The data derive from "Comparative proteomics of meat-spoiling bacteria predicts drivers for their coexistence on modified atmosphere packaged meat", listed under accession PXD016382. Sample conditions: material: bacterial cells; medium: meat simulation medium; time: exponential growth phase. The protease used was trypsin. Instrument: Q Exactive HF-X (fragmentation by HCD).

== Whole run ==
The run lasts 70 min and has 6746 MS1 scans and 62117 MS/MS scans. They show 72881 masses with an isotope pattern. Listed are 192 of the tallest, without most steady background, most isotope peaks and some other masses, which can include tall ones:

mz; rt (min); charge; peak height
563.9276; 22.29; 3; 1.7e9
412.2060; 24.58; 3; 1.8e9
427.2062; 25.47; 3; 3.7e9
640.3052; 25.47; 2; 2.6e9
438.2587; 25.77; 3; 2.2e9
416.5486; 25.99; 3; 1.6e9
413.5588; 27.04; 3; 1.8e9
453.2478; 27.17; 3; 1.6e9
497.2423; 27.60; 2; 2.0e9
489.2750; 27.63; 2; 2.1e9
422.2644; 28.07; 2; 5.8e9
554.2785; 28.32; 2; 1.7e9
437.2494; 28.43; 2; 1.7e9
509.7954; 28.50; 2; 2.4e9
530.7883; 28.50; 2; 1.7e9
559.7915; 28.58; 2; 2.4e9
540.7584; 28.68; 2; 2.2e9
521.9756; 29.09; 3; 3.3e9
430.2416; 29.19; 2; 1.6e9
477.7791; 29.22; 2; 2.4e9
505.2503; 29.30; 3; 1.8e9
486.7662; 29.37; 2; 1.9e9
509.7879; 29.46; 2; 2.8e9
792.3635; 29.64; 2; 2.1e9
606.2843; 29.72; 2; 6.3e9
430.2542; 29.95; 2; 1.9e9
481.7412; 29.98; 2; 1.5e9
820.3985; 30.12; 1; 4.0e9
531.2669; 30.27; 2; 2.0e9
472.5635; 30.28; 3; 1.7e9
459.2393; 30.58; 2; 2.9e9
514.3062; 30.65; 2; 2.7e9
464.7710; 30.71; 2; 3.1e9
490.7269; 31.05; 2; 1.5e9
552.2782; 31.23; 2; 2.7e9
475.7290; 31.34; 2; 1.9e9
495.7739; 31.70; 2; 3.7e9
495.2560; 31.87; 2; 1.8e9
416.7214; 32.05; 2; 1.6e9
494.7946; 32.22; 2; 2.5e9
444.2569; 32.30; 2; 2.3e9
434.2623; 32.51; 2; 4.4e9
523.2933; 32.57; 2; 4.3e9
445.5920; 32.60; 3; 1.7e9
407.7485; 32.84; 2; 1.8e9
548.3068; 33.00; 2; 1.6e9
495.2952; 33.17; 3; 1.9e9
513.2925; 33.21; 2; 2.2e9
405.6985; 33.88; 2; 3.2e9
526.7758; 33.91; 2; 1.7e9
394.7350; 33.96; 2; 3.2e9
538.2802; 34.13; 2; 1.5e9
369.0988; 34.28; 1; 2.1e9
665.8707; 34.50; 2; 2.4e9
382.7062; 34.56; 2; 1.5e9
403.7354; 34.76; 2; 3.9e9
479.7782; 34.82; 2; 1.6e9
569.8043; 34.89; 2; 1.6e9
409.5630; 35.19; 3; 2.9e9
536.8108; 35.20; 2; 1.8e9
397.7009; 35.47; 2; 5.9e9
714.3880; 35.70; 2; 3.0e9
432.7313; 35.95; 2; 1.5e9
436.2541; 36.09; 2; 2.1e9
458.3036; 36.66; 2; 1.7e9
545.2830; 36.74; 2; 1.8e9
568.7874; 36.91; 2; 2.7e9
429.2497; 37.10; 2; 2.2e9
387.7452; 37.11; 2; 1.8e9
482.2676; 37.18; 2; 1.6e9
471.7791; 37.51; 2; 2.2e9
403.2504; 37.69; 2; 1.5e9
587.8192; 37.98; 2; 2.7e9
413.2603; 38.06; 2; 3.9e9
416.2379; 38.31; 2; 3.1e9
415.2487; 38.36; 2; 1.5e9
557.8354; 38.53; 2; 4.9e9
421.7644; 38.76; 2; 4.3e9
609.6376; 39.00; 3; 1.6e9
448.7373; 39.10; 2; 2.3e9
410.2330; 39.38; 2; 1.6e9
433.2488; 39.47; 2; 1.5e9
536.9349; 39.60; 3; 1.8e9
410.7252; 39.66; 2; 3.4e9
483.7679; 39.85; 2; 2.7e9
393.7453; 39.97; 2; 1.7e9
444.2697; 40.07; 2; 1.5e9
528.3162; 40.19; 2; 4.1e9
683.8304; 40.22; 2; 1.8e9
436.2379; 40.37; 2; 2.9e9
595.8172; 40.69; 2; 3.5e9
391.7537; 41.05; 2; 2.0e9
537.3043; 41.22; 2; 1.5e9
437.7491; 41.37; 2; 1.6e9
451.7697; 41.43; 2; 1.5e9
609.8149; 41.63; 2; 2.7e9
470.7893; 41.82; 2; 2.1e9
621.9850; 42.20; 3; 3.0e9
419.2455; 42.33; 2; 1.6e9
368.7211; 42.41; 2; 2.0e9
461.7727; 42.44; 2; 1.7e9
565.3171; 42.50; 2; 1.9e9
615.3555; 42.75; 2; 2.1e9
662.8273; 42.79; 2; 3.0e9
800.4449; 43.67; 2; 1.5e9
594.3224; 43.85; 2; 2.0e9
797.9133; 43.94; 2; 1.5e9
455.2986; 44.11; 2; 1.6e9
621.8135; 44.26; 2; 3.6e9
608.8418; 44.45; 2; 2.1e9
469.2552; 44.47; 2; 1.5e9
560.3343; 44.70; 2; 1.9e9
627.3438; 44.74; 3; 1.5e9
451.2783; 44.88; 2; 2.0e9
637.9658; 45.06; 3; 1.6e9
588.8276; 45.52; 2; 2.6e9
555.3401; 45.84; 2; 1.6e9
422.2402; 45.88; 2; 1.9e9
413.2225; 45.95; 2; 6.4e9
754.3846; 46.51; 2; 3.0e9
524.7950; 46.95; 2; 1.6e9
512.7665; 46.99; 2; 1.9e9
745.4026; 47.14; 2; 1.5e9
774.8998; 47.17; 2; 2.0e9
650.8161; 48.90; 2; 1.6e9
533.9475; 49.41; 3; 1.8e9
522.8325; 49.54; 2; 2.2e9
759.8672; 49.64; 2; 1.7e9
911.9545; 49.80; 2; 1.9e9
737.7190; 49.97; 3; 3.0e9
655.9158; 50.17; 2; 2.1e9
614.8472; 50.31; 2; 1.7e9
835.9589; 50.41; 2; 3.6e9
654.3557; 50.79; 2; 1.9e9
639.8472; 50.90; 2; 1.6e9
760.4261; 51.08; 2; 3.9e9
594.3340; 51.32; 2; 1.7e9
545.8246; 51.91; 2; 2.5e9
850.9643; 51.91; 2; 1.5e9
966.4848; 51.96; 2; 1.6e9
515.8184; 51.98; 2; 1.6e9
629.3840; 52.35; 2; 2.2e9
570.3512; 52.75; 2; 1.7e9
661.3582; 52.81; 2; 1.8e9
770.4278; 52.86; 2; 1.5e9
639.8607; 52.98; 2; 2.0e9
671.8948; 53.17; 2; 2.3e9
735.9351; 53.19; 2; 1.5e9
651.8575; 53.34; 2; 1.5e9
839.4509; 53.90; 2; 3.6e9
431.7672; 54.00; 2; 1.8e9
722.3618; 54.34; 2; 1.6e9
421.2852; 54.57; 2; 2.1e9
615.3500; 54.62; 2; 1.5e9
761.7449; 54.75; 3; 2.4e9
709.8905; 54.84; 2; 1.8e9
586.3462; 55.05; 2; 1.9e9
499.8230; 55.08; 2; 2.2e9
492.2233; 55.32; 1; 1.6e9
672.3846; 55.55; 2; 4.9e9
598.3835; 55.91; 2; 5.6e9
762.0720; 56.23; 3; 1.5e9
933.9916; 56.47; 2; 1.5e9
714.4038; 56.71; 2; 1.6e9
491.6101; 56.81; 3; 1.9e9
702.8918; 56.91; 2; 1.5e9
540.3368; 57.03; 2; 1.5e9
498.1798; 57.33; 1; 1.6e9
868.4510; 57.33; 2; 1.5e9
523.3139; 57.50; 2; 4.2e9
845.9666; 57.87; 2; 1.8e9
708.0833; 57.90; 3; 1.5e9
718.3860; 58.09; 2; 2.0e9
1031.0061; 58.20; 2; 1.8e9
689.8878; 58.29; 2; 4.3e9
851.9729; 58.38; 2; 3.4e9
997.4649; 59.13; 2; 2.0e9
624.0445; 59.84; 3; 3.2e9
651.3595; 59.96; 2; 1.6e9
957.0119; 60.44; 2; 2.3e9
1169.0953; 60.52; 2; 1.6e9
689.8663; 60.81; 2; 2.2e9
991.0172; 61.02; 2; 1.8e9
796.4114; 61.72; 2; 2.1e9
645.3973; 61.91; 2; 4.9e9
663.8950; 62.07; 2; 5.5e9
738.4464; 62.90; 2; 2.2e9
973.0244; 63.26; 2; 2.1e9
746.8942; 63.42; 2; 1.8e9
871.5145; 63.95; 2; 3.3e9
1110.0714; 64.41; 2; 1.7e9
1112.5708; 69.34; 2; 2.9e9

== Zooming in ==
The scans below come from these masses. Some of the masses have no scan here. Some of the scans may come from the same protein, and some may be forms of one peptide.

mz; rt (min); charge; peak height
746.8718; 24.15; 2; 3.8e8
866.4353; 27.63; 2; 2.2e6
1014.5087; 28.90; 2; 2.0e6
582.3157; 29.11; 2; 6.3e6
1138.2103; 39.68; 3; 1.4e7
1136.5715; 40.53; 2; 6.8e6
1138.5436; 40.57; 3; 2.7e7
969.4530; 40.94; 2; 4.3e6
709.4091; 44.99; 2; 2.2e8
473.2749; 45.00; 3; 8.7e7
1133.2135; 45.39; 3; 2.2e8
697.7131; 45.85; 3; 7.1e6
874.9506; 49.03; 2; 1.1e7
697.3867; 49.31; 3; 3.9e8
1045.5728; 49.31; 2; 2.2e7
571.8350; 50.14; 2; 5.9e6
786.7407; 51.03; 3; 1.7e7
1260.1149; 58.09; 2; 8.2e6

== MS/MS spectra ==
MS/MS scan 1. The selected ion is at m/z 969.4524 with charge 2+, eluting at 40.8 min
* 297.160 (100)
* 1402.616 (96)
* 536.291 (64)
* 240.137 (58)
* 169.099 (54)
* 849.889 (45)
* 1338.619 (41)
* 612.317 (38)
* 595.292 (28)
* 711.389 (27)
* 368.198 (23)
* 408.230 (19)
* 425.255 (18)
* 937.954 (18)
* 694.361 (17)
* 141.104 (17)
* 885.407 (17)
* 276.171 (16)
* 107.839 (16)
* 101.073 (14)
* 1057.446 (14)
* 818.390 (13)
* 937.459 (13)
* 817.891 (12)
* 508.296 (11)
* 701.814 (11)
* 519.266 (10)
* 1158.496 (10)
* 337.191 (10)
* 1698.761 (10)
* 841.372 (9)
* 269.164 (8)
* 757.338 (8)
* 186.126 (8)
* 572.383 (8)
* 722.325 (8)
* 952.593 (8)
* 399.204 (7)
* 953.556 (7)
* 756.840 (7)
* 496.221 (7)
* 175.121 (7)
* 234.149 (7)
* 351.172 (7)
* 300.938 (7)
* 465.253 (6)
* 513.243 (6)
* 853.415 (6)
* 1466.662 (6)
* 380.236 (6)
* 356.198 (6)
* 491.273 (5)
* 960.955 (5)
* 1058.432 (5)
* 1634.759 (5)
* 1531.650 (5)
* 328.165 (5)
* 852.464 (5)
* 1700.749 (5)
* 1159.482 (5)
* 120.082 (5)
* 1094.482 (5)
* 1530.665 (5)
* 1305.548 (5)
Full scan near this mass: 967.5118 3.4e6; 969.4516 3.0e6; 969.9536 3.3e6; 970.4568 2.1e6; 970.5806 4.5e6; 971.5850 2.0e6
Best candidate: PAAPAQPFTSTM(+15.99)GEMETR
Chance of being right: 95%
From: Dihydrolipoamide acetyltransferase component of pyruvate dehydrogenase complex (CKN69_11240, A0A7Z8G3R1)
Marked peaks: 175.12 y1 +R, 276.17 y2 +T, 722.33 y6, 1057.45 y9 +STM(+15.99), 1158.50 y10 +T, 1402.62 y12 +PF, 701.81 y12²⁺, 1530.67 y13 +Q, 1698.76 y15 +PA, 849.89 y15²⁺, 885.41 y16²⁺ +A, 169.10 b2 +PA, 240.14 b3 +A, 337.19 b4 +P, 408.23 b5 +A, 536.29 b6 +Q, 1338.62 y12-CH4SO, 756.84 y13-H2O²⁺, 817.89 y15-CH4SO²⁺, 841.37 y15-NH3²⁺, 519.27 b6-NH3, 141.10 a2, 380.24 a5, 508.30 a6, 937.46 precursor-CH4SO²⁺, 297.16 int PAQ, 368.20 int APAQ, 101.07 immonium Q, 120.08 immonium F, 757.34 y13-H2O²⁺ 13C, 818.39 y15-CH4SO²⁺ 13C, 937.95 precursor-CH4SO²⁺ 13C

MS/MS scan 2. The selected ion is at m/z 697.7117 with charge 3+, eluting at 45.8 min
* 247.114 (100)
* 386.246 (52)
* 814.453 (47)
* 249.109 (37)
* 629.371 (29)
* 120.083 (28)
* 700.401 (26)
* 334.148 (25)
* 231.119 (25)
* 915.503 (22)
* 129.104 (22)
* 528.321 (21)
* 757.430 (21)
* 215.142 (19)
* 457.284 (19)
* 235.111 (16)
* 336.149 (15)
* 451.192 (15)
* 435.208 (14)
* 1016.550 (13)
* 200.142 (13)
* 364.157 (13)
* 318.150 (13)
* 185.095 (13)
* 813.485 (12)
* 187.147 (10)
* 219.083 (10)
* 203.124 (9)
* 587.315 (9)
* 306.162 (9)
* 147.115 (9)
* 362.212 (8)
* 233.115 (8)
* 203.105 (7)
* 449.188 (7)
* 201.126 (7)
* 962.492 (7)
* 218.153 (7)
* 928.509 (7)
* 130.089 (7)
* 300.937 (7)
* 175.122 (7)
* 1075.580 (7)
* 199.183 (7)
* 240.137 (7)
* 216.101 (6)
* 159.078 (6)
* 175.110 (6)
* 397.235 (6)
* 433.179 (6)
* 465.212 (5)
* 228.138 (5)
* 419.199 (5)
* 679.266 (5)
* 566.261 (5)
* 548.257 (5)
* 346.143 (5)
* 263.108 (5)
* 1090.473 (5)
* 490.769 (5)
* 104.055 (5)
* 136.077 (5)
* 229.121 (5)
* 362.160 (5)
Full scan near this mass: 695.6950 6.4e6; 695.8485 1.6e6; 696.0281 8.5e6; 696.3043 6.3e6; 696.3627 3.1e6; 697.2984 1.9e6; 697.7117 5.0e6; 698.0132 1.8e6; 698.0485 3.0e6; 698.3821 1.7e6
Best candidate: ITKEDILN(+0.98)FTTGGATAAPAAK
Chance of being right: 99%
From: Dihydrolipoamide acetyltransferase component of pyruvate dehydrogenase complex (CKN69_11240, A0A7Z8G3R1)
Marked peaks: 147.12 y1 +K, 218.15 y2 +A, 386.25 y4 +PA, 457.28 y5 +A, 528.32 y6 +A, 629.37 y7 +T, 757.43 y9 +GA, 814.45 y10 +G, 915.50 y11 +T, 1016.55 y12 +T, 215.14 b2 +IT, 587.32 b5 +KED, 700.40 b6 +I, 813.49 b7 +L, 928.51 b8 +N(+0.98), 1075.58 b9 +F, 129.10 y1-H2O, 130.09 y1-NH3, 200.14 y2-H2O, 201.13 y2-NH3, 187.15 a2, 159.08 int TG, 175.11 int TT-CO, 185.10 int TT-H2O, 203.11 int TT, 216.10 int TGG, 229.12 int DI, 235.11 int N(+0.98)F-CO, 240.14 int AAP, 263.11 int N(+0.98)F, 346.14 int N(+0.98)FT-H2O, 364.16 int N(+0.98)FT, 120.08 immonium F

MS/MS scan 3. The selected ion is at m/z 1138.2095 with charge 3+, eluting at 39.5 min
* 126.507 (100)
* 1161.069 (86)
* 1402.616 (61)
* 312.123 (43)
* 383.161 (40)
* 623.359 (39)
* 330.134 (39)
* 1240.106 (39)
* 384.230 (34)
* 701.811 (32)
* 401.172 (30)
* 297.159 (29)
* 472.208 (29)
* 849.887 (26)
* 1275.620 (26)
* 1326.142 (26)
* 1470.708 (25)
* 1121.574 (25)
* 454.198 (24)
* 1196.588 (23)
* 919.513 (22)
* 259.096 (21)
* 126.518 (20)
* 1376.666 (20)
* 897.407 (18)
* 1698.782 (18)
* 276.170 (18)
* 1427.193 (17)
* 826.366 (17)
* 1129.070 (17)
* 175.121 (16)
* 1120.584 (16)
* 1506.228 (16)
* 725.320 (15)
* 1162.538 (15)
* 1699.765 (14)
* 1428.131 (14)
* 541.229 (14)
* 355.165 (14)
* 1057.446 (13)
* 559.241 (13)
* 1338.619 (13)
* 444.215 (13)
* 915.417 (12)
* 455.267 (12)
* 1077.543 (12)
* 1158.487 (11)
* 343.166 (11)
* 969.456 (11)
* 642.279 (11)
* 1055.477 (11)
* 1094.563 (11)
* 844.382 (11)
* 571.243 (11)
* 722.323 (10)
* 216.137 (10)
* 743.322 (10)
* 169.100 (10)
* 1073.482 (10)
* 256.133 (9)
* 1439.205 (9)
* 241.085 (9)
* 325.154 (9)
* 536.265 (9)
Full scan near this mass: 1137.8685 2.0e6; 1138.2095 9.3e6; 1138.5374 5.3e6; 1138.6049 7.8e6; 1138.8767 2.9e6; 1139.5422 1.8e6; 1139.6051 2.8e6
Best candidate: EEAAASTTTASAPASKPAAPAQPFTSTM(+15.99)GEMETR via the M+1 peak
Chance of being right: 99%
From: Dihydrolipoamide acetyltransferase component of pyruvate dehydrogenase complex (CKN69_11240, A0A7Z8G3R1)
Marked peaks: 175.12 y1 +R, 276.17 y2 +T, 722.32 y6, 1057.45 y9 +STM(+15.99), 1158.49 y10 +T, 1402.62 y12 +PF, 701.81 y12²⁺, 1698.78 y15 +PAQ, 849.89 y15²⁺, 969.46 y18²⁺ +PAA, 1161.07 y22²⁺, 1196.59 y23²⁺ +A, 1240.11 y24²⁺ +S, 1275.62 y25²⁺ +A, 1326.14 y26²⁺ +T, 1376.67 y27²⁺ +T, 1427.19 y28²⁺ +T, 1470.71 y29²⁺ +S, 1506.23 y30²⁺ +A, 259.10 b2 +EE, 330.13 b3 +A, 401.17 b4 +A, 472.21 b5 +A, 559.24 b6 +S, 1338.62 y12-CH4SO, 1129.07 y22-CH4SO²⁺, 241.09 b2-H2O, 312.12 b3-H2O, 383.16 b4-H2O, 454.20 b5-H2O, 541.23 b6-H2O, 642.28 b7-H2O, 844.38 b9-H2O, 915.42 b10-H2O, 1073.48 b12-H2O, 444.22 a5, 169.10 int AP, 216.14 int SK, 256.13 int SAP, 297.16 int PAQ, 343.17 int EAAA, 384.23 int PASK

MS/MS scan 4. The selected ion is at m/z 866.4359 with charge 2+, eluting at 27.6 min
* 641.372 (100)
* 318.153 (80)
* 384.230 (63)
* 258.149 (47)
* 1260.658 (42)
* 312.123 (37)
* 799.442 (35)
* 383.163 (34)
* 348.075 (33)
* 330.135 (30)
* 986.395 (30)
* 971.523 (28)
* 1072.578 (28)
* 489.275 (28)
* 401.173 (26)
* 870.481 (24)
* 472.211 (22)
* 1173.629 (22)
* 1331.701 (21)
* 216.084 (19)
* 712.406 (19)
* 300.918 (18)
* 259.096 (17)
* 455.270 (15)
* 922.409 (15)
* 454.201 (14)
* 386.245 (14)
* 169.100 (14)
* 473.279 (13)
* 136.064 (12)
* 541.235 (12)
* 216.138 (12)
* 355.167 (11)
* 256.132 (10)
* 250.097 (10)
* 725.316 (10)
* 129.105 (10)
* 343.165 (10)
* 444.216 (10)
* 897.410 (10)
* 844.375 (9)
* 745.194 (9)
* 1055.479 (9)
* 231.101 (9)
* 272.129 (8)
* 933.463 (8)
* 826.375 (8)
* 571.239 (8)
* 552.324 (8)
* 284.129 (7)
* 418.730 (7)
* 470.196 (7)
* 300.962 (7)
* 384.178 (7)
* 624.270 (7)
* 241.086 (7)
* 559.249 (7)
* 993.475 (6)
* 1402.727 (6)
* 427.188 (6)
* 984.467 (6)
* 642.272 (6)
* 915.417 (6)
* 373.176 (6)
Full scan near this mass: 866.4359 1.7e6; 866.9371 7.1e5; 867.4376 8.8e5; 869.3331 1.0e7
Best candidate: EEAAASTTTASAPASKPAA
Chance of being right: 99%
From: Dihydrolipoamide acetyltransferase component of pyruvate dehydrogenase complex (CKN69_11240, A0A7Z8G3R1)
Marked peaks: 258.15 y3 +PAA, 386.25 y4 +K, 473.28 y5 +S, 641.37 y7 +PA, 712.41 y8 +A, 799.44 y9 +S, 870.48 y10 +A, 971.52 y11 +T, 1072.58 y12 +T, 1173.63 y13 +T, 1260.66 y14 +S, 1331.70 y15 +A, 1402.73 y16 +A, 259.10 b2 +EE, 330.14 b3 +A, 401.17 b4 +A, 472.21 b5 +A, 559.25 b6 +S, 455.27 y5-H2O, 241.09 b2-H2O, 312.12 b3-H2O, 383.16 b4-H2O, 454.20 b5-H2O, 541.24 b6-H2O, 844.38 b9-H2O, 915.42 b10-H2O, 231.10 a2, 373.18 a4, 444.22 a5, 169.10 int AP, 216.14 int SK, 256.13 int SAP, 272.13 int EAA, 343.17 int EAAA, 384.23 int PASK, 552.32 int PASKPA

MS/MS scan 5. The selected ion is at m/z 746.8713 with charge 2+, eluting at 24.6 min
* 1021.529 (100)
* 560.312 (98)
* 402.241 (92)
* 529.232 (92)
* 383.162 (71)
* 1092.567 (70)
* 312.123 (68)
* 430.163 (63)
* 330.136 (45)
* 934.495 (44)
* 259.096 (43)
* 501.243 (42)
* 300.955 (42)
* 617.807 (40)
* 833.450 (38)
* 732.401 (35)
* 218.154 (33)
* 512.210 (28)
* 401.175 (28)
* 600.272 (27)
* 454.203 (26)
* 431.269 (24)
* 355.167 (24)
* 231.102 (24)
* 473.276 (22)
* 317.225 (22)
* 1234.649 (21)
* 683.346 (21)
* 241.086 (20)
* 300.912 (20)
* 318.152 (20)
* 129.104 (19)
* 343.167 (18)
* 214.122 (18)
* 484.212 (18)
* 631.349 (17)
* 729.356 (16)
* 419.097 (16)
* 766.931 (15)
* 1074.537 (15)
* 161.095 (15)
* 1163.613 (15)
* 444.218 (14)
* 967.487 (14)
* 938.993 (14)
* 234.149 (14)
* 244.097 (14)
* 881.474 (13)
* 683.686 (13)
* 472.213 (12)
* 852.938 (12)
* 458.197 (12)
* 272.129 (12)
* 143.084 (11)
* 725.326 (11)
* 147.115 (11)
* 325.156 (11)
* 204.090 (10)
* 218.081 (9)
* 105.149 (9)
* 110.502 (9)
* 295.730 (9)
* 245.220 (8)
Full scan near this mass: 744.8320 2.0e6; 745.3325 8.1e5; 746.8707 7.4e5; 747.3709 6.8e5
Compared with scan 4, the neutral mass is about 239.13 Da lighter. Recurring here: scan 4's b2, b3, b4 and b5. Moved by the same mass: that scan's y4 to 147.12 (y1 here), y5 to 234.15 (y2 here), y7 to 402.24 (y4 here), y8 to 473.28 (y5 here), y9 to 560.31 (y6 here).
Best candidate: EEAAASTTTASAPASK
Chance of being right: 99%
From: Dihydrolipoamide acetyltransferase component of pyruvate dehydrogenase complex (CKN69_11240, A0A7Z8G3R1)
Marked peaks: 147.12 y1 +K, 234.15 y2 +S, 402.24 y4 +PA, 473.28 y5 +A, 560.31 y6 +S, 631.35 y7 +A, 732.40 y8 +T, 833.45 y9 +T, 934.50 y10 +T, 1021.53 y11 +S, 1092.57 y12 +A, 1163.61 y13 +A, 1234.65 y14 +A, 259.10 b2 +EE, 330.14 b3 +A, 401.18 b4 +A, 472.21 b5 +A, 129.10 y1-H2O, 241.09 b2-H2O, 312.12 b3-H2O, 383.16 b4-H2O, 454.20 b5-H2O, 231.10 a2, 444.22 a5, 143.08 int AA, 214.12 int AAA, 272.13 int EAA, 343.17 int EAAA

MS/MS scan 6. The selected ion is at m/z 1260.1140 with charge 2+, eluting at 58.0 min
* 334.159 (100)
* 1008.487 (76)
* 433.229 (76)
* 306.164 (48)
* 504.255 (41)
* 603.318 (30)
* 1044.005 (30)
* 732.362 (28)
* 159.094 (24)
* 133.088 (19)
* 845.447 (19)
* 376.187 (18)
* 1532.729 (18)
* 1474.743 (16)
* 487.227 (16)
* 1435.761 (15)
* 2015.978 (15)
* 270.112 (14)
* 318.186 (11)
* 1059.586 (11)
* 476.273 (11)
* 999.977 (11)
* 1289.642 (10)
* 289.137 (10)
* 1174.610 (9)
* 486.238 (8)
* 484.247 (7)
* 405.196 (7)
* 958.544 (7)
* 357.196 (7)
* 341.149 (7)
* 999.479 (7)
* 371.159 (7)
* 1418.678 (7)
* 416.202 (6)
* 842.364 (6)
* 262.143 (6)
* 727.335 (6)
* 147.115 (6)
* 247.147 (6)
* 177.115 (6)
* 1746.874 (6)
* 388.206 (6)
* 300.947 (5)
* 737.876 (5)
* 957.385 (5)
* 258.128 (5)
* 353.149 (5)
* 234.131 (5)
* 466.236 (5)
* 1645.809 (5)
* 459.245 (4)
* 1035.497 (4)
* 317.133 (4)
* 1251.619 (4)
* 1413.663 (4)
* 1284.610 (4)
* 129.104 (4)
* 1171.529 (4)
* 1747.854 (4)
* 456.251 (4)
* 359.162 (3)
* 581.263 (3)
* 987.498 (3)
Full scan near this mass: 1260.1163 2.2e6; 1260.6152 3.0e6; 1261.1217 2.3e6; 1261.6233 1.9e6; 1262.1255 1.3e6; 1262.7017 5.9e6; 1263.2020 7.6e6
Best candidate: WFVAPGDTINEDDTLLEVQNDK
Chance of being right: 99%
From: Dihydrolipoamide acetyltransferase component of pyruvate dehydrogenase complex (CKN69_11240, A0A7Z8G3R1)
Marked peaks: 147.12 y1 +K, 262.14 y2 +D, 376.19 y3 +N, 603.32 y5 +VQ, 732.36 y6 +E, 845.45 y7 +L, 1059.59 y9 +TL, 1174.61 y10 +D, 1289.64 y11 +D, 1418.68 y12 +E, 1532.73 y13 +N, 1645.81 y14 +I, 1746.87 y15 +T, 1008.49 y18²⁺ +PGD, 1044.01 y19²⁺ +A, 334.16 b2 +WF, 433.23 b3 +V, 987.50 b9, 2015.98 b18, 129.10 y1-H2O, 359.16 y3-NH3, 486.24 y4-H2O, 999.48 y18-H2O²⁺, 999.98 y18-NH3²⁺, 1035.50 y19-NH3²⁺, 306.16 a2, 247.15 int FV, 270.11 int PGD, 318.19 int FVA, 341.15 int APGD, 371.16 int PGDT, 484.25 int PGDTI, 159.09 immonium W

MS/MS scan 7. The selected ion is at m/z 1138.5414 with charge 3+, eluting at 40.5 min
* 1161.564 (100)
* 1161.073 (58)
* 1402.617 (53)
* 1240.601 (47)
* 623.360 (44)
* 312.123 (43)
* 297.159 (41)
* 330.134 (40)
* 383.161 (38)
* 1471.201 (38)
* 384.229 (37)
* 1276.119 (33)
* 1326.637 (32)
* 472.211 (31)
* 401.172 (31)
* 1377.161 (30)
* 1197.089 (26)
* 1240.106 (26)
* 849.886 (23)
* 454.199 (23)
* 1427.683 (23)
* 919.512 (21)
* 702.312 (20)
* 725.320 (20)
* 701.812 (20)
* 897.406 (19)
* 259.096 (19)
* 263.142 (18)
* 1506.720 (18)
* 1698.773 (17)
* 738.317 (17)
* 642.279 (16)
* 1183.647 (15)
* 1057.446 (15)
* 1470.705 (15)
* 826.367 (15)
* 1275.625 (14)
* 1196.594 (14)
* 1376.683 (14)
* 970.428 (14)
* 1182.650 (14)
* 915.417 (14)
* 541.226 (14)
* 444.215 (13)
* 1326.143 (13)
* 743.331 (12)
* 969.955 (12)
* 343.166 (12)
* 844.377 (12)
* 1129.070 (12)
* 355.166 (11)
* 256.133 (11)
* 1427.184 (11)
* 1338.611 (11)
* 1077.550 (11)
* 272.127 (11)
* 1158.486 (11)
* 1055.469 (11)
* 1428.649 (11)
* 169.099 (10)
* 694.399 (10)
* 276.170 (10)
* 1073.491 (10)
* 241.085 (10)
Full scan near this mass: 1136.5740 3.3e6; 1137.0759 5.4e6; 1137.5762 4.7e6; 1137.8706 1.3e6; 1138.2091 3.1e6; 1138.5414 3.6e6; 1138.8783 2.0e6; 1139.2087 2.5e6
Best candidate: EEAAASTTTASAPASKPAAPAQPFTSTMGEM(+15.99)ETR via the M+2 peak
Chance of being right: 50%
Other contenders: EEAAASTTTASAPASKPAAPAQ(+0.98)PFTSTMGEM(+15.99)ETR via the M+1 peak - 40%
Deamidation and a 13C precursor both add about 1 Da.
From: Dihydrolipoamide acetyltransferase component of pyruvate dehydrogenase complex (CKN69_11240, A0A7Z8G3R1)
Marked peaks, assuming the first: 276.17 y2 +TR, 738.32 y6, 1057.45 y9 +STM, 1158.49 y10 +T, 1402.62 y12 +PF, 701.81 y12²⁺, 1698.77 y15 +PAQ, 849.89 y15²⁺, 1161.07 y22²⁺, 1196.59 y23²⁺ +A, 1240.11 y24²⁺ +S, 1275.63 y25²⁺ +A, 1326.14 y26²⁺ +T, 1376.68 y27²⁺ +T, 1427.18 y28²⁺ +T, 1470.71 y29²⁺ +S, 259.10 b2 +EE, 330.13 b3 +A, 401.17 b4 +A, 472.21 b5 +A, 1338.61 y12-CH4SO, 1129.07 y22-CH4SO²⁺, 241.09 b2-H2O, 312.12 b3-H2O, 383.16 b4-H2O, 454.20 b5-H2O, 541.23 b6-H2O, 642.28 b7-H2O, 743.33 b8-H2O, 844.38 b9-H2O, 915.42 b10-H2O, 1073.49 b12-H2O, 444.22 a5, 256.13 int SAP, 272.13 int EAA, 297.16 int PAQ, 343.17 int EAAA, 384.23 int PASK, 702.31 y12²⁺ 13C, 1197.09 y23²⁺ 13C, 1240.60 y24²⁺ 13C, 1276.12 y25²⁺ 13C, 1326.64 y26²⁺ 13C, 1427.68 y28²⁺ 13C, 1471.20 y29²⁺ 13C

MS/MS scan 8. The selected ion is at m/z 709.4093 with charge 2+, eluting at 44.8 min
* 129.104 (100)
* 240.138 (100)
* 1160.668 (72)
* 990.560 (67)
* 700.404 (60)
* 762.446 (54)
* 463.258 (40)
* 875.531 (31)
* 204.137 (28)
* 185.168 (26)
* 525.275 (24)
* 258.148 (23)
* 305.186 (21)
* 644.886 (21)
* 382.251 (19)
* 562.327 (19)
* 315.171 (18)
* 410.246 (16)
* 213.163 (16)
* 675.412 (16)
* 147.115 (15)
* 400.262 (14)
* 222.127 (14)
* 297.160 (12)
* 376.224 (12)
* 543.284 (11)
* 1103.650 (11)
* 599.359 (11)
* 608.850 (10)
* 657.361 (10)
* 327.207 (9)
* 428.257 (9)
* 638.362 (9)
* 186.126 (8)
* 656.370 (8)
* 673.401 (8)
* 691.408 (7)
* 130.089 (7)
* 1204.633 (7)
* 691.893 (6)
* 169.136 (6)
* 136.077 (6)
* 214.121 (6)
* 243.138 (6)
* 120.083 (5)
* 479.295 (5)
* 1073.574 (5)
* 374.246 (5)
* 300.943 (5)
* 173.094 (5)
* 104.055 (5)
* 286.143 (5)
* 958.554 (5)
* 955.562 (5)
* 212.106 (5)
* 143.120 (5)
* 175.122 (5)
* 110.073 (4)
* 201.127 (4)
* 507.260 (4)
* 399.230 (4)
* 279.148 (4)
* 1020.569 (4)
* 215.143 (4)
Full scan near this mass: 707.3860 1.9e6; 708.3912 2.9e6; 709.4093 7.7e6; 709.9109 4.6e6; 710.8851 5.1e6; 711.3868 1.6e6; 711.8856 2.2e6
Best candidate: EKGIDISLVSATGK
Chance of being right: 99%
From: Dihydrolipoamide acetyltransferase component of pyruvate dehydrogenase complex (CKN69_11240, A0A7Z8G3R1)
Marked peaks: 147.12 y1 +K, 204.14 y2 +G, 305.19 y3 +T, 376.22 y4 +A, 463.26 y5 +S, 562.33 y6 +V, 675.41 y7 +L, 762.45 y8 +S, 875.53 y9 +I, 990.56 y10 +D, 1103.65 y11 +I, 1160.67 y12 +G, 644.89 y13²⁺ +K, 258.15 b2 +EK, 315.17 b3 +G, 428.26 b4 +I, 543.28 b5 +D, 656.37 b6 +I, 955.56 b9 +SLV, 129.10 y1-H2O, 130.09 y1-NH3, 186.13 y2-H2O, 240.14 b2-H2O, 297.16 b3-H2O, 410.25 b4-H2O, 525.28 b5-H2O, 638.36 b6-H2O, 400.26 a4, 700.40 precursor-H2O²⁺, 173.09 int AT, 185.17 int LV-CO, 201.13 int IS, 213.16 int LV, 286.14 int GID, 399.23 int GIDI

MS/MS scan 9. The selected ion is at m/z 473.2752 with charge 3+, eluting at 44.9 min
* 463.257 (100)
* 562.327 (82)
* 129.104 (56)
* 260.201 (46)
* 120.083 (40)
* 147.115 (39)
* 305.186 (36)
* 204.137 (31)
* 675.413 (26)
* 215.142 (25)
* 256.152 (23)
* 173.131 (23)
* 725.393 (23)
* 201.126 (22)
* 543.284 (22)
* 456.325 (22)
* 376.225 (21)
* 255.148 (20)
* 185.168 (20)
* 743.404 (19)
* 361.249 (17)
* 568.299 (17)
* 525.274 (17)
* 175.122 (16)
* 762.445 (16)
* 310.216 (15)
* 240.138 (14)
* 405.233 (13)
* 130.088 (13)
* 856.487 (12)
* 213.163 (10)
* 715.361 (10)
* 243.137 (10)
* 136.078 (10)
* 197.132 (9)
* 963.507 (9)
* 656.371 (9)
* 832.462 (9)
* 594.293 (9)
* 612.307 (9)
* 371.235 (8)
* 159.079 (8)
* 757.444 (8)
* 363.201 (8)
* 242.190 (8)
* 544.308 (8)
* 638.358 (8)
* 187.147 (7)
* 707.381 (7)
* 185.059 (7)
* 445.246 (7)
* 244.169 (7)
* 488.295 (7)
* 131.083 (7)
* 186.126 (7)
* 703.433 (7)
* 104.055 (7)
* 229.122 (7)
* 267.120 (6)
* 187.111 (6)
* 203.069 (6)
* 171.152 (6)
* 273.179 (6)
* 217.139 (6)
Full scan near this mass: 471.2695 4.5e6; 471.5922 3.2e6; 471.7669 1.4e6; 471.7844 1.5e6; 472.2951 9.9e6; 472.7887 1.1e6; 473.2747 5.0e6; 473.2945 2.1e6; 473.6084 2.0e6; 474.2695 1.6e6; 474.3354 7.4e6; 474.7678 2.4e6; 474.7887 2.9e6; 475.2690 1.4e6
The same neutral mass as scan 8, in a different charge state and at about the same time. Recurring here: that scan's y1, y2, y3, y4, y5, y6, y7 and y8.
Best candidate: EKGIDISLVSATGK
Chance of being right: 99%
From: Dihydrolipoamide acetyltransferase component of pyruvate dehydrogenase complex (CKN69_11240, A0A7Z8G3R1)
Marked peaks: 147.12 y1 +K, 204.14 y2 +G, 305.19 y3 +T, 376.23 y4 +A, 463.26 y5 +S, 562.33 y6 +V, 675.41 y7 +L, 762.45 y8 +S, 543.28 b5, 656.37 b6 +I, 743.40 b7 +S, 856.49 b8 +L, 129.10 y1-H2O, 130.09 y1-NH3, 186.13 y2-H2O, 187.11 y2-NH3, 445.25 y5-H2O, 240.14 b2-H2O, 525.27 b5-H2O, 638.36 b6-H2O, 725.39 b7-H2O, 363.20 b7-H2O²⁺, 131.08 int SA-CO, 159.08 int SA, 173.13 int IS-CO, 185.17 int LV-CO, 201.13 int IS, 213.16 int LV, 229.12 int ID, 371.24 int LVSA

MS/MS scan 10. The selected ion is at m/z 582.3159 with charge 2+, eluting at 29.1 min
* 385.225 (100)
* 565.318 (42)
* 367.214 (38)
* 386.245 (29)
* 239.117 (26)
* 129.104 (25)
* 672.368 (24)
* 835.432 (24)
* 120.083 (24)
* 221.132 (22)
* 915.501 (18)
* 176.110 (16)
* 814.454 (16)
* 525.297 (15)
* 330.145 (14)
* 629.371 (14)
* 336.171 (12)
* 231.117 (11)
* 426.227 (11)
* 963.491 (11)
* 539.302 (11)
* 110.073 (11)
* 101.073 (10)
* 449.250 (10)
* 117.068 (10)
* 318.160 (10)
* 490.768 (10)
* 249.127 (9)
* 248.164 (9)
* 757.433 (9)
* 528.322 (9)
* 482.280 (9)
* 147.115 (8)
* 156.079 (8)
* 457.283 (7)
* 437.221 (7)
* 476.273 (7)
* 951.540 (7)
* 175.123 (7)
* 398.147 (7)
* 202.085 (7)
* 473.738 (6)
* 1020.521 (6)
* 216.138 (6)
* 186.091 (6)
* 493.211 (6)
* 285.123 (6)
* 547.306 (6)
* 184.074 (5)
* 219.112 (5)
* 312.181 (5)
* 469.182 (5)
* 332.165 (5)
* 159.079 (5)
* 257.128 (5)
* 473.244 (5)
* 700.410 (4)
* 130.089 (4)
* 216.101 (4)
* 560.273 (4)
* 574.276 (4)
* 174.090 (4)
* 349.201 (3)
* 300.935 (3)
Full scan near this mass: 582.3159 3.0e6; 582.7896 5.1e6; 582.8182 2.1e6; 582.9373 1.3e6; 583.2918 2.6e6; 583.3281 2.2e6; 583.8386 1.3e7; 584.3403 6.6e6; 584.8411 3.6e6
Compared with scan 2, the neutral mass is about 927.50 Da lighter. The peaks in common include that scan's y1, y4, y5, y6, y7, y9, y10 and y11.
Best candidate: FTTGGATAAPAAK
Chance of being right: 99%
From: Dihydrolipoamide acetyltransferase component of pyruvate dehydrogenase complex (CKN69_11240, A0A7Z8G3R1)
Marked peaks: 147.12 y1 +K, 386.25 y4 +PAA, 457.28 y5 +A, 528.32 y6 +A, 629.37 y7 +T, 700.41 y8 +A, 757.43 y9 +G, 814.45 y10 +G, 915.50 y11 +T, 249.13 b2 +FT, 129.10 y1-H2O, 130.09 y1-NH3, 449.25 y11-H2O²⁺, 231.12 b2-H2O, 332.17 b3-H2O, 221.13 a2, 186.09 int GGA, 216.10 int TGG, 120.08 immonium F

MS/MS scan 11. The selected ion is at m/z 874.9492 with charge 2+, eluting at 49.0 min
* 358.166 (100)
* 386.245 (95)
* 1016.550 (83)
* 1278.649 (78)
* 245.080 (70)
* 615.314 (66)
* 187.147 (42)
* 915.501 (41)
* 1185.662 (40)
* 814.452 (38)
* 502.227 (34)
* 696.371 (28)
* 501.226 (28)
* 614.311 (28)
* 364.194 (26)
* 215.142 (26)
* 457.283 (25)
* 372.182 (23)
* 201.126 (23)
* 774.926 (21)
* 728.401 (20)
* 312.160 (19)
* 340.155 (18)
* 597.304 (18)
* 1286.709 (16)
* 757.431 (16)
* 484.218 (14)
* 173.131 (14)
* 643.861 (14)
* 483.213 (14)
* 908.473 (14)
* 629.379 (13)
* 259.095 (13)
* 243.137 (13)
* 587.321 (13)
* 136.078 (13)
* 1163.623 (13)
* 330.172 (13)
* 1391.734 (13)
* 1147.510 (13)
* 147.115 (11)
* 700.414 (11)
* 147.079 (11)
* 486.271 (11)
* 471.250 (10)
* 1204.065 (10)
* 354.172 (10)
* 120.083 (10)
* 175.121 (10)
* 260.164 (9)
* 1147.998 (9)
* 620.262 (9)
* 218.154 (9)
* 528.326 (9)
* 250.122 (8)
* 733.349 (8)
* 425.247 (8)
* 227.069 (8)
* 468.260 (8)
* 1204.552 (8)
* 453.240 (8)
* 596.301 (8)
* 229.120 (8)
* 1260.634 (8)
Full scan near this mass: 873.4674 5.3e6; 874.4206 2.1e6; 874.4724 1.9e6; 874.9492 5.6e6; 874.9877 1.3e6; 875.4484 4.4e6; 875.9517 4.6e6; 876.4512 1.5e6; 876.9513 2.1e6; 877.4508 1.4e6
Relative to scan 2, the neutral mass is about 342.23 Da lighter. The peaks in common include that scan's y2, y4, y5, y6, y9, y10, y11 and y12. Moved by the same mass: that scan's b5 to 245.08 (b2 here), b6 to 358.17 (b3 here), b7 to 471.25 (b4 here), b9 to 733.35 (b6 here).
Best candidate: EDILN(+0.98)FTTGGATAAPAAK
Chance of being right: 99%
From: Dihydrolipoamide acetyltransferase component of pyruvate dehydrogenase complex (CKN69_11240, A0A7Z8G3R1)
Marked peaks: 147.12 y1 +K, 218.15 y2 +A, 386.25 y4 +PA, 457.28 y5 +A, 528.33 y6 +A, 700.41 y8 +AT, 757.43 y9 +G, 814.45 y10 +G, 915.50 y11 +T, 1016.55 y12 +T, 1163.62 y13 +F, 1278.65 y14 +N(+0.98), 1391.73 y15 +L, 696.37 y15²⁺, 245.08 b2 +ED, 358.17 b3 +I, 471.25 b4 +L, 733.35 b6 +N(+0.98)F, 201.13 y2-NH3, 1260.63 y14-H2O, 227.07 b2-H2O, 340.16 b3-H2O, 453.24 b4-H2O, 1204.55 b12-NH3, 330.17 a3, 229.12 int DI, 120.08 immonium F

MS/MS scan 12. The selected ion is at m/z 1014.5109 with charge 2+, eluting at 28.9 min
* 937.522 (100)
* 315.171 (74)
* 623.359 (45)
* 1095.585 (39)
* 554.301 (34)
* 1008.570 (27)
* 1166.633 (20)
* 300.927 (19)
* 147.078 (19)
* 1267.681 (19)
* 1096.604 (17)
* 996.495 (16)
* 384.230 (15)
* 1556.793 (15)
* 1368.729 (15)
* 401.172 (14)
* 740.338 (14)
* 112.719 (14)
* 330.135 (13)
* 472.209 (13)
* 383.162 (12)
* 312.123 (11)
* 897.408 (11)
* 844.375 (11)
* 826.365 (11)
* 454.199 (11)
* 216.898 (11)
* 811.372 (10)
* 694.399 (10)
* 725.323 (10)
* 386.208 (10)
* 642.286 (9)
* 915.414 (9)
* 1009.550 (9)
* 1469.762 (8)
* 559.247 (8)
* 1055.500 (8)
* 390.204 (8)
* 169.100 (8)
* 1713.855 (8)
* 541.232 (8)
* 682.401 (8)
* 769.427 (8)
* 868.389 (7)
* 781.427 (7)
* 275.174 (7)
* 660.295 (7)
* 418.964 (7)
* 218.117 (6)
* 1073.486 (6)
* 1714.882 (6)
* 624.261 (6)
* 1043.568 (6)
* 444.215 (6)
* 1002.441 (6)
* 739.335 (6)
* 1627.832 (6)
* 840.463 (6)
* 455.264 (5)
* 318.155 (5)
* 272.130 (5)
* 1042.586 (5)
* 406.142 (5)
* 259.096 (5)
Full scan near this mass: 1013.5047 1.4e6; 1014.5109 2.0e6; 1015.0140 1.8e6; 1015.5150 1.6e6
Relative to scan 4, the neutral mass is about 296.15 Da heavier. Shared peaks include scan 4's b2, b3, b4, b5 and b6. Shifted by that mass: scan 4's y3 to 554.30 (y6 here), y4 to 682.40 (y7 here), y5 to 769.43 (y8 here), y7 to 937.52 (y10 here), y8 to 1008.57 (y11 here).
Best candidate: EEAAASTTTASAPASKPAAPAQ
Chance of being right: 99%
From: Dihydrolipoamide acetyltransferase component of pyruvate dehydrogenase complex (CKN69_11240, A0A7Z8G3R1)
Marked peaks: 147.08 y1 +Q, 218.12 y2 +A, 315.17 y3 +P, 386.21 y4 +A, 554.30 y6 +PA, 682.40 y7 +K, 769.43 y8 +S, 840.46 y9 +A, 937.52 y10 +P, 1008.57 y11 +A, 1095.59 y12 +S, 1166.63 y13 +A, 1267.68 y14 +T, 1368.73 y15 +T, 1469.76 y16 +T, 1556.79 y17 +S, 1627.83 y18 +A, 259.10 b2 +EE, 330.14 b3 +A, 401.17 b4 +A, 472.21 b5 +A, 559.25 b6 +S, 660.30 b7 +T, 1713.86 b19, 312.12 b3-H2O, 383.16 b4-H2O, 454.20 b5-H2O, 541.23 b6-H2O, 642.29 b7-H2O, 844.38 b9-H2O, 915.41 b10-H2O, 1002.44 b11-H2O, 1073.49 b12-H2O, 444.22 a5, 169.10 int AP, 272.13 int EAA, 384.23 int PASK

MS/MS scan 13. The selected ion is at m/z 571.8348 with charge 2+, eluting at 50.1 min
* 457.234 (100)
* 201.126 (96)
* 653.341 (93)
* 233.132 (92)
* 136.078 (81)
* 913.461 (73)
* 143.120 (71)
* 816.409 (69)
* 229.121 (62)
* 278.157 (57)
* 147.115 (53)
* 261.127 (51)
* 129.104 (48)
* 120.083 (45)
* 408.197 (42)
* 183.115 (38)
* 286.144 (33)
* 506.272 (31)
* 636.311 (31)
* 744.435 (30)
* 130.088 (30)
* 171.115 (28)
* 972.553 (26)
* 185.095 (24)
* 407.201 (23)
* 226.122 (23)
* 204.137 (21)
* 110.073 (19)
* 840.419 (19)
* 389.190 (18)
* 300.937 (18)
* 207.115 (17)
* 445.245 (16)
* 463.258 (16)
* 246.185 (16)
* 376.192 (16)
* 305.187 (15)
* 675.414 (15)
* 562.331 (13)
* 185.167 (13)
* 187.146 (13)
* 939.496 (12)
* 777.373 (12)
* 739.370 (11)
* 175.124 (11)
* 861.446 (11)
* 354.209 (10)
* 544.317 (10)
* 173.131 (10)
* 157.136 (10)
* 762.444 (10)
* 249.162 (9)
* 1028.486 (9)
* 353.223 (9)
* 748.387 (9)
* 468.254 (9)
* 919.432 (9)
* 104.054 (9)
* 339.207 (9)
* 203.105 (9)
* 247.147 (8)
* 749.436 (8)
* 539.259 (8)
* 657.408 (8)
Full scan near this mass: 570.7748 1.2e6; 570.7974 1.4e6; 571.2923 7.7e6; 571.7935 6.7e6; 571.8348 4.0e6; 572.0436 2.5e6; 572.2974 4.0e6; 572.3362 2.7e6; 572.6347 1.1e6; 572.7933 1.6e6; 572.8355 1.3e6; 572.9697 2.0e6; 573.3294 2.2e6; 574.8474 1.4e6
Against scan 9, this peptide measures about 275.15 Da lighter. Shared peaks include scan 9's y1, y2, y3, y5, y6 and y7. Shifted by that mass: scan 9's b7 to 468.25 (b5 here).
Best candidate: GIDIS(-18.01)LVSATGK
Chance of being right: 85%
From: Dihydrolipoamide acetyltransferase component of pyruvate dehydrogenase complex (CKN69_11240, A0A7Z8G3R1)
Marked peaks: 147.12 y1 +K, 204.14 y2 +G, 305.19 y3 +T, 463.26 y5 +SA, 562.33 y6 +V, 675.41 y7 +L, 744.44 y8 +S(-18.01), 972.55 y10 +DI, 171.12 b2 +GI, 286.14 b3 +D, 468.25 b5 +IS(-18.01), 129.10 y1-H2O, 130.09 y1-NH3, 445.25 y5-H2O, 544.32 y6-H2O, 657.41 y7-H2O, 749.44 b8-H2O, 143.12 a2

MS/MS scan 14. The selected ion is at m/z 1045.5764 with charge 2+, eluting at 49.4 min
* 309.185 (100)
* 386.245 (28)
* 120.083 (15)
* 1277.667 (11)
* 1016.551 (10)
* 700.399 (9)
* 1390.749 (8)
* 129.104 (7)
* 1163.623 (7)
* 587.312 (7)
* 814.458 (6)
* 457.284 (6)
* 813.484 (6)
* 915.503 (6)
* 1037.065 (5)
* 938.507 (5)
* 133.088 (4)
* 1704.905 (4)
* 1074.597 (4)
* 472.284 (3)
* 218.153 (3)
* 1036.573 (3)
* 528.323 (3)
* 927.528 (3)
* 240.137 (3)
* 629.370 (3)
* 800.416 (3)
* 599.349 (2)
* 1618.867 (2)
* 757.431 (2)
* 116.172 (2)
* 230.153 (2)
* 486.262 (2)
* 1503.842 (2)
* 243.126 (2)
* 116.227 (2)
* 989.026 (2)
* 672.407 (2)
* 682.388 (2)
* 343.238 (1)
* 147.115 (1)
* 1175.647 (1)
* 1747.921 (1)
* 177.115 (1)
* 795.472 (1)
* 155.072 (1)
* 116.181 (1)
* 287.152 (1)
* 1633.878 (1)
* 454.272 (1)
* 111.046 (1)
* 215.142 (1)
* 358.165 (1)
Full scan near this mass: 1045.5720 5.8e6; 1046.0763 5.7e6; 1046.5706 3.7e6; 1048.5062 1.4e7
Relative to scan 2, this peptide measures about 0.98 Da lighter. The peaks in common include that scan's y4, y5, y6, y7, y9, y10, y11 and y12. Moved by the same mass: that scan's b8 to 927.53, b9 to 1074.60.
Best candidate: ITKEDILNFTTGGATAAPAAK
Chance of being right: 98%
From: Dihydrolipoamide acetyltransferase component of pyruvate dehydrogenase complex (CKN69_11240, A0A7Z8G3R1)
Marked peaks: 147.12 y1 +K, 218.15 y2 +A, 386.25 y4 +PA, 457.28 y5 +A, 528.32 y6 +A, 629.37 y7 +T, 757.43 y9 +GA, 814.46 y10 +G, 915.50 y11 +T, 1016.55 y12 +T, 1163.62 y13 +F, 1277.67 y14 +N, 1390.75 y15 +L, 1503.84 y16 +I, 1618.87 y17 +D, 1747.92 y18 +E, 938.51 y19²⁺ +K, 989.03 y20²⁺ +T, 215.14 b2 +IT, 343.24 b3 +K, 472.28 b4 +E, 587.31 b5 +D, 700.40 b6 +I, 813.48 b7 +L, 927.53 b8 +N, 1074.60 b9 +F, 1175.65 b10 +T, 1633.88 b16, 1704.91 b17 +A, 129.10 y1-H2O, 454.27 b4-H2O, 682.39 b6-H2O, 795.47 b7-H2O, 672.41 a6, 1036.57 precursor-H2O²⁺, 1037.07 precursor-NH3²⁺, 230.15 int TK, 240.14 int AAP, 358.17 int EDI, 486.26 int KEDI, 120.08 immonium F

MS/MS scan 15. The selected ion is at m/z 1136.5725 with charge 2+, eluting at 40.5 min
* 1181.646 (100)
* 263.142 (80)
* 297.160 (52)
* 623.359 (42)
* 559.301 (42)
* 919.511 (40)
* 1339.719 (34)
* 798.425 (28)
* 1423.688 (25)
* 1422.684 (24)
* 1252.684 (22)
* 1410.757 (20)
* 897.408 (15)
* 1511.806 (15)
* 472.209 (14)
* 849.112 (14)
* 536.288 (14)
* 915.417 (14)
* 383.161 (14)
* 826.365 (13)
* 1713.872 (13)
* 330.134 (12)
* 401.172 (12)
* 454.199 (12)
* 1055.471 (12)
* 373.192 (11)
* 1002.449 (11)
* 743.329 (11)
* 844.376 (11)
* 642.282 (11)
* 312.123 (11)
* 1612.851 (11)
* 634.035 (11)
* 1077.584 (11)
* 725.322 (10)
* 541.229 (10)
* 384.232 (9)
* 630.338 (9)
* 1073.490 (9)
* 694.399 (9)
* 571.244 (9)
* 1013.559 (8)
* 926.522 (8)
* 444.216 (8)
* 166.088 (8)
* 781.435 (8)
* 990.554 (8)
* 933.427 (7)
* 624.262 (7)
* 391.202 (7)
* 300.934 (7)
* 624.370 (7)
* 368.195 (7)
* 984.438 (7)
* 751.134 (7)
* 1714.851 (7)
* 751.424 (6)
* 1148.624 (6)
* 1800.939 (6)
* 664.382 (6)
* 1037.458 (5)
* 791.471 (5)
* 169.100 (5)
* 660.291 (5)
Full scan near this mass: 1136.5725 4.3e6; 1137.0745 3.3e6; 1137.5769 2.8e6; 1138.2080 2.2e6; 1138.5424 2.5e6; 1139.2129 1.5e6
Compared with scan 12, the neutral mass is about 244.12 Da heavier. Shared peaks include scan 12's b3, b4, b5 and b7. Shifted by that mass: that scan's y1 to 391.20 (y3 here), y4 to 630.34 (y6 here), y6 to 798.43 (y8 here), y7 to 926.52 (y9 here), y8 to 1013.56 (y10 here).
Best candidate: EEAAASTTTASAPASKPAAPAQPF
Chance of being right: 99%
From: Dihydrolipoamide acetyltransferase component of pyruvate dehydrogenase complex (CKN69_11240, A0A7Z8G3R1)
Marked peaks: 166.09 y1 +F, 263.14 y2 +P, 391.20 y3 +Q, 630.34 y6 +APA, 798.43 y8 +PA, 926.52 y9 +K, 1013.56 y10 +S, 1181.65 y12 +PA, 1252.68 y13 +A, 1339.72 y14 +S, 1410.76 y15 +A, 1511.81 y16 +T, 1612.85 y17 +T, 1800.94 y19 +ST, 330.13 b3 +EEA, 401.17 b4 +A, 472.21 b5 +A, 660.29 b7 +ST, 933.43 b10 +TTA, 373.19 y3-H2O, 312.12 b3-H2O, 383.16 b4-H2O, 454.20 b5-H2O, 541.23 b6-H2O, 642.28 b7-H2O, 743.33 b8-H2O, 844.38 b9-H2O, 915.42 b10-H2O, 1002.45 b11-H2O, 1073.49 b12-H2O, 444.22 a5, 169.10 int AP, 297.16 int PAQ, 368.20 int APAQ, 384.23 int PASK, 536.29 int PAAPAQ

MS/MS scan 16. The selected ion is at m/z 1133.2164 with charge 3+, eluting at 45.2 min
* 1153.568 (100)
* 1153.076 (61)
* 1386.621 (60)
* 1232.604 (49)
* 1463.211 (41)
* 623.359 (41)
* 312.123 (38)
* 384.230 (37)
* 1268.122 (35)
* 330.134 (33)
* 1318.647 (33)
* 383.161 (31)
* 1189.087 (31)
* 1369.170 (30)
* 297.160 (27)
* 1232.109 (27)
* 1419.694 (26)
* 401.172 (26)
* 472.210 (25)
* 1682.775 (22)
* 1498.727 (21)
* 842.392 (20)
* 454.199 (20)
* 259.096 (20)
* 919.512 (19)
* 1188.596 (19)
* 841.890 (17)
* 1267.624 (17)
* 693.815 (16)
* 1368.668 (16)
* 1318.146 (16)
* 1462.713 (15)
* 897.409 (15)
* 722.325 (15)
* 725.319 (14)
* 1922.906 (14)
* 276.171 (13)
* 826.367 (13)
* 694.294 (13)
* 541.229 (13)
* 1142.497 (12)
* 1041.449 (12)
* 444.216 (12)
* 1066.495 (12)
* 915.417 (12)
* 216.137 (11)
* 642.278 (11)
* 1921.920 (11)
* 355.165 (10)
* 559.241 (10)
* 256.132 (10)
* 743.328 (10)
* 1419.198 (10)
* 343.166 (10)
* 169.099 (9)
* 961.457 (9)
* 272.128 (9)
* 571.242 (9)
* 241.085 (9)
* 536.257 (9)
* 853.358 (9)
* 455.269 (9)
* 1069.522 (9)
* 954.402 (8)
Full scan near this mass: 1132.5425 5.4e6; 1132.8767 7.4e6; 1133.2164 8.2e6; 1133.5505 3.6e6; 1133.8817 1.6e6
Best candidate: EEAAASTTTASAPASKPAAPAQPFTSTMGEMETR via the M+2 peak
Chance of being right: 99%
From: Dihydrolipoamide acetyltransferase component of pyruvate dehydrogenase complex (CKN69_11240, A0A7Z8G3R1)
Marked peaks: 276.17 y2 +TR, 536.26 y4 +ME, 722.33 y6 +GE, 853.36 y7 +M, 1041.45 y9 +ST, 1142.50 y10 +T, 1386.62 y12 +PF, 693.82 y12²⁺, 1682.78 y15 +PAQ, 841.89 y15²⁺, 1921.92 y18 +PAA, 961.46 y18²⁺, 1153.08 y22²⁺, 1188.60 y23²⁺ +A, 1232.11 y24²⁺ +S, 1267.62 y25²⁺ +A, 1318.15 y26²⁺ +T, 1368.67 y27²⁺ +T, 1419.20 y28²⁺ +T, 1462.71 y29²⁺ +S, 259.10 b2 +EE, 330.13 b3 +A, 401.17 b4 +A, 472.21 b5 +A, 559.24 b6 +S, 241.09 b2-H2O, 312.12 b3-H2O, 383.16 b4-H2O, 454.20 b5-H2O, 541.23 b6-H2O, 642.28 b7-H2O, 743.33 b8-H2O, 915.42 b10-H2O, 444.22 a5, 169.10 int AP, 216.14 int SK, 256.13 int SAP, 272.13 int EAA, 297.16 int PAQ, 343.17 int EAAA, 384.23 int PASK, 842.39 y15²⁺ 13C, 1153.57 y22²⁺ 13C, 1189.09 y23²⁺ 13C, 1232.60 y24²⁺ 13C, 1268.12 y25²⁺ 13C, 1318.65 y26²⁺ 13C, 1369.17 y27²⁺ 13C, 1419.69 y28²⁺ 13C, 1463.21 y29²⁺ 13C

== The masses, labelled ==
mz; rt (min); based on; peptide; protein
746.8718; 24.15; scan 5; EEAAASTTTASAPASK; Dihydrolipoamide acetyltransferase component of pyruvate dehydrogenase complex (A0A7Z8G3R1)
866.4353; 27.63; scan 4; EEAAASTTTASAPASKPAA; Dihydrolipoamide acetyltransferase component of pyruvate dehydrogenase complex (A0A7Z8G3R1)
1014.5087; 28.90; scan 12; EEAAASTTTASAPASKPAAPAQ; Dihydrolipoamide acetyltransferase component of pyruvate dehydrogenase complex (A0A7Z8G3R1)
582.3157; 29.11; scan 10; FTTGGATAAPAAK; Dihydrolipoamide acetyltransferase component of pyruvate dehydrogenase complex (A0A7Z8G3R1)
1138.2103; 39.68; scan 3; EEAAASTTTASAPASKPAAPAQPFTSTM(+15.99)GEMETR via the M+1 peak; Dihydrolipoamide acetyltransferase component of pyruvate dehydrogenase complex (A0A7Z8G3R1)
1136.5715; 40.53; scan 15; EEAAASTTTASAPASKPAAPAQPF; Dihydrolipoamide acetyltransferase component of pyruvate dehydrogenase complex (A0A7Z8G3R1)
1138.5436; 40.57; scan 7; EEAAASTTTASAPASKPAAPAQPFTSTMGEM(+15.99)ETR via the M+2 peak (uncertain); Dihydrolipoamide acetyltransferase component of pyruvate dehydrogenase complex (A0A7Z8G3R1)
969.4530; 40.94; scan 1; PAAPAQPFTSTM(+15.99)GEMETR; Dihydrolipoamide acetyltransferase component of pyruvate dehydrogenase complex (A0A7Z8G3R1)
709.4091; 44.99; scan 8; EKGIDISLVSATGK; Dihydrolipoamide acetyltransferase component of pyruvate dehydrogenase complex (A0A7Z8G3R1)
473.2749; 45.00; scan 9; EKGIDISLVSATGK; Dihydrolipoamide acetyltransferase component of pyruvate dehydrogenase complex (A0A7Z8G3R1)
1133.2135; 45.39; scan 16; EEAAASTTTASAPASKPAAPAQPFTSTMGEMETR via the M+2 peak; Dihydrolipoamide acetyltransferase component of pyruvate dehydrogenase complex (A0A7Z8G3R1)
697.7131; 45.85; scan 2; ITKEDILN(+0.98)FTTGGATAAPAAK; Dihydrolipoamide acetyltransferase component of pyruvate dehydrogenase complex (A0A7Z8G3R1)
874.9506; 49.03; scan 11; EDILN(+0.98)FTTGGATAAPAAK; Dihydrolipoamide acetyltransferase component of pyruvate dehydrogenase complex (A0A7Z8G3R1)
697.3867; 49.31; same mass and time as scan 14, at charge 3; ITKEDILNFTTGGATAAPAAK; Dihydrolipoamide acetyltransferase component of pyruvate dehydrogenase complex (A0A7Z8G3R1)
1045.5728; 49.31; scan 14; ITKEDILNFTTGGATAAPAAK; Dihydrolipoamide acetyltransferase component of pyruvate dehydrogenase complex (A0A7Z8G3R1)
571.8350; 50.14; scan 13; GIDIS(-18.01)LVSATGK; Dihydrolipoamide acetyltransferase component of pyruvate dehydrogenase complex (A0A7Z8G3R1)
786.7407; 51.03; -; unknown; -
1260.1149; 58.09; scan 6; WFVAPGDTINEDDTLLEVQNDK; Dihydrolipoamide acetyltransferase component of pyruvate dehydrogenase complex (A0A7Z8G3R1)

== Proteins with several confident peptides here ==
- Scans 1, 2, 3, 4, 5, 6, 7, 8, 9, 10, 11, 12, 13, 14, 15 and 16: 12 peptides of Dihydrolipoamide acetyltransferase component of pyruvate dehydrogenase complex (CKN69_11240, A0A7Z8G3R1). These scans cover residues 131-152, 247-260 and 264-318 of its 547 residues.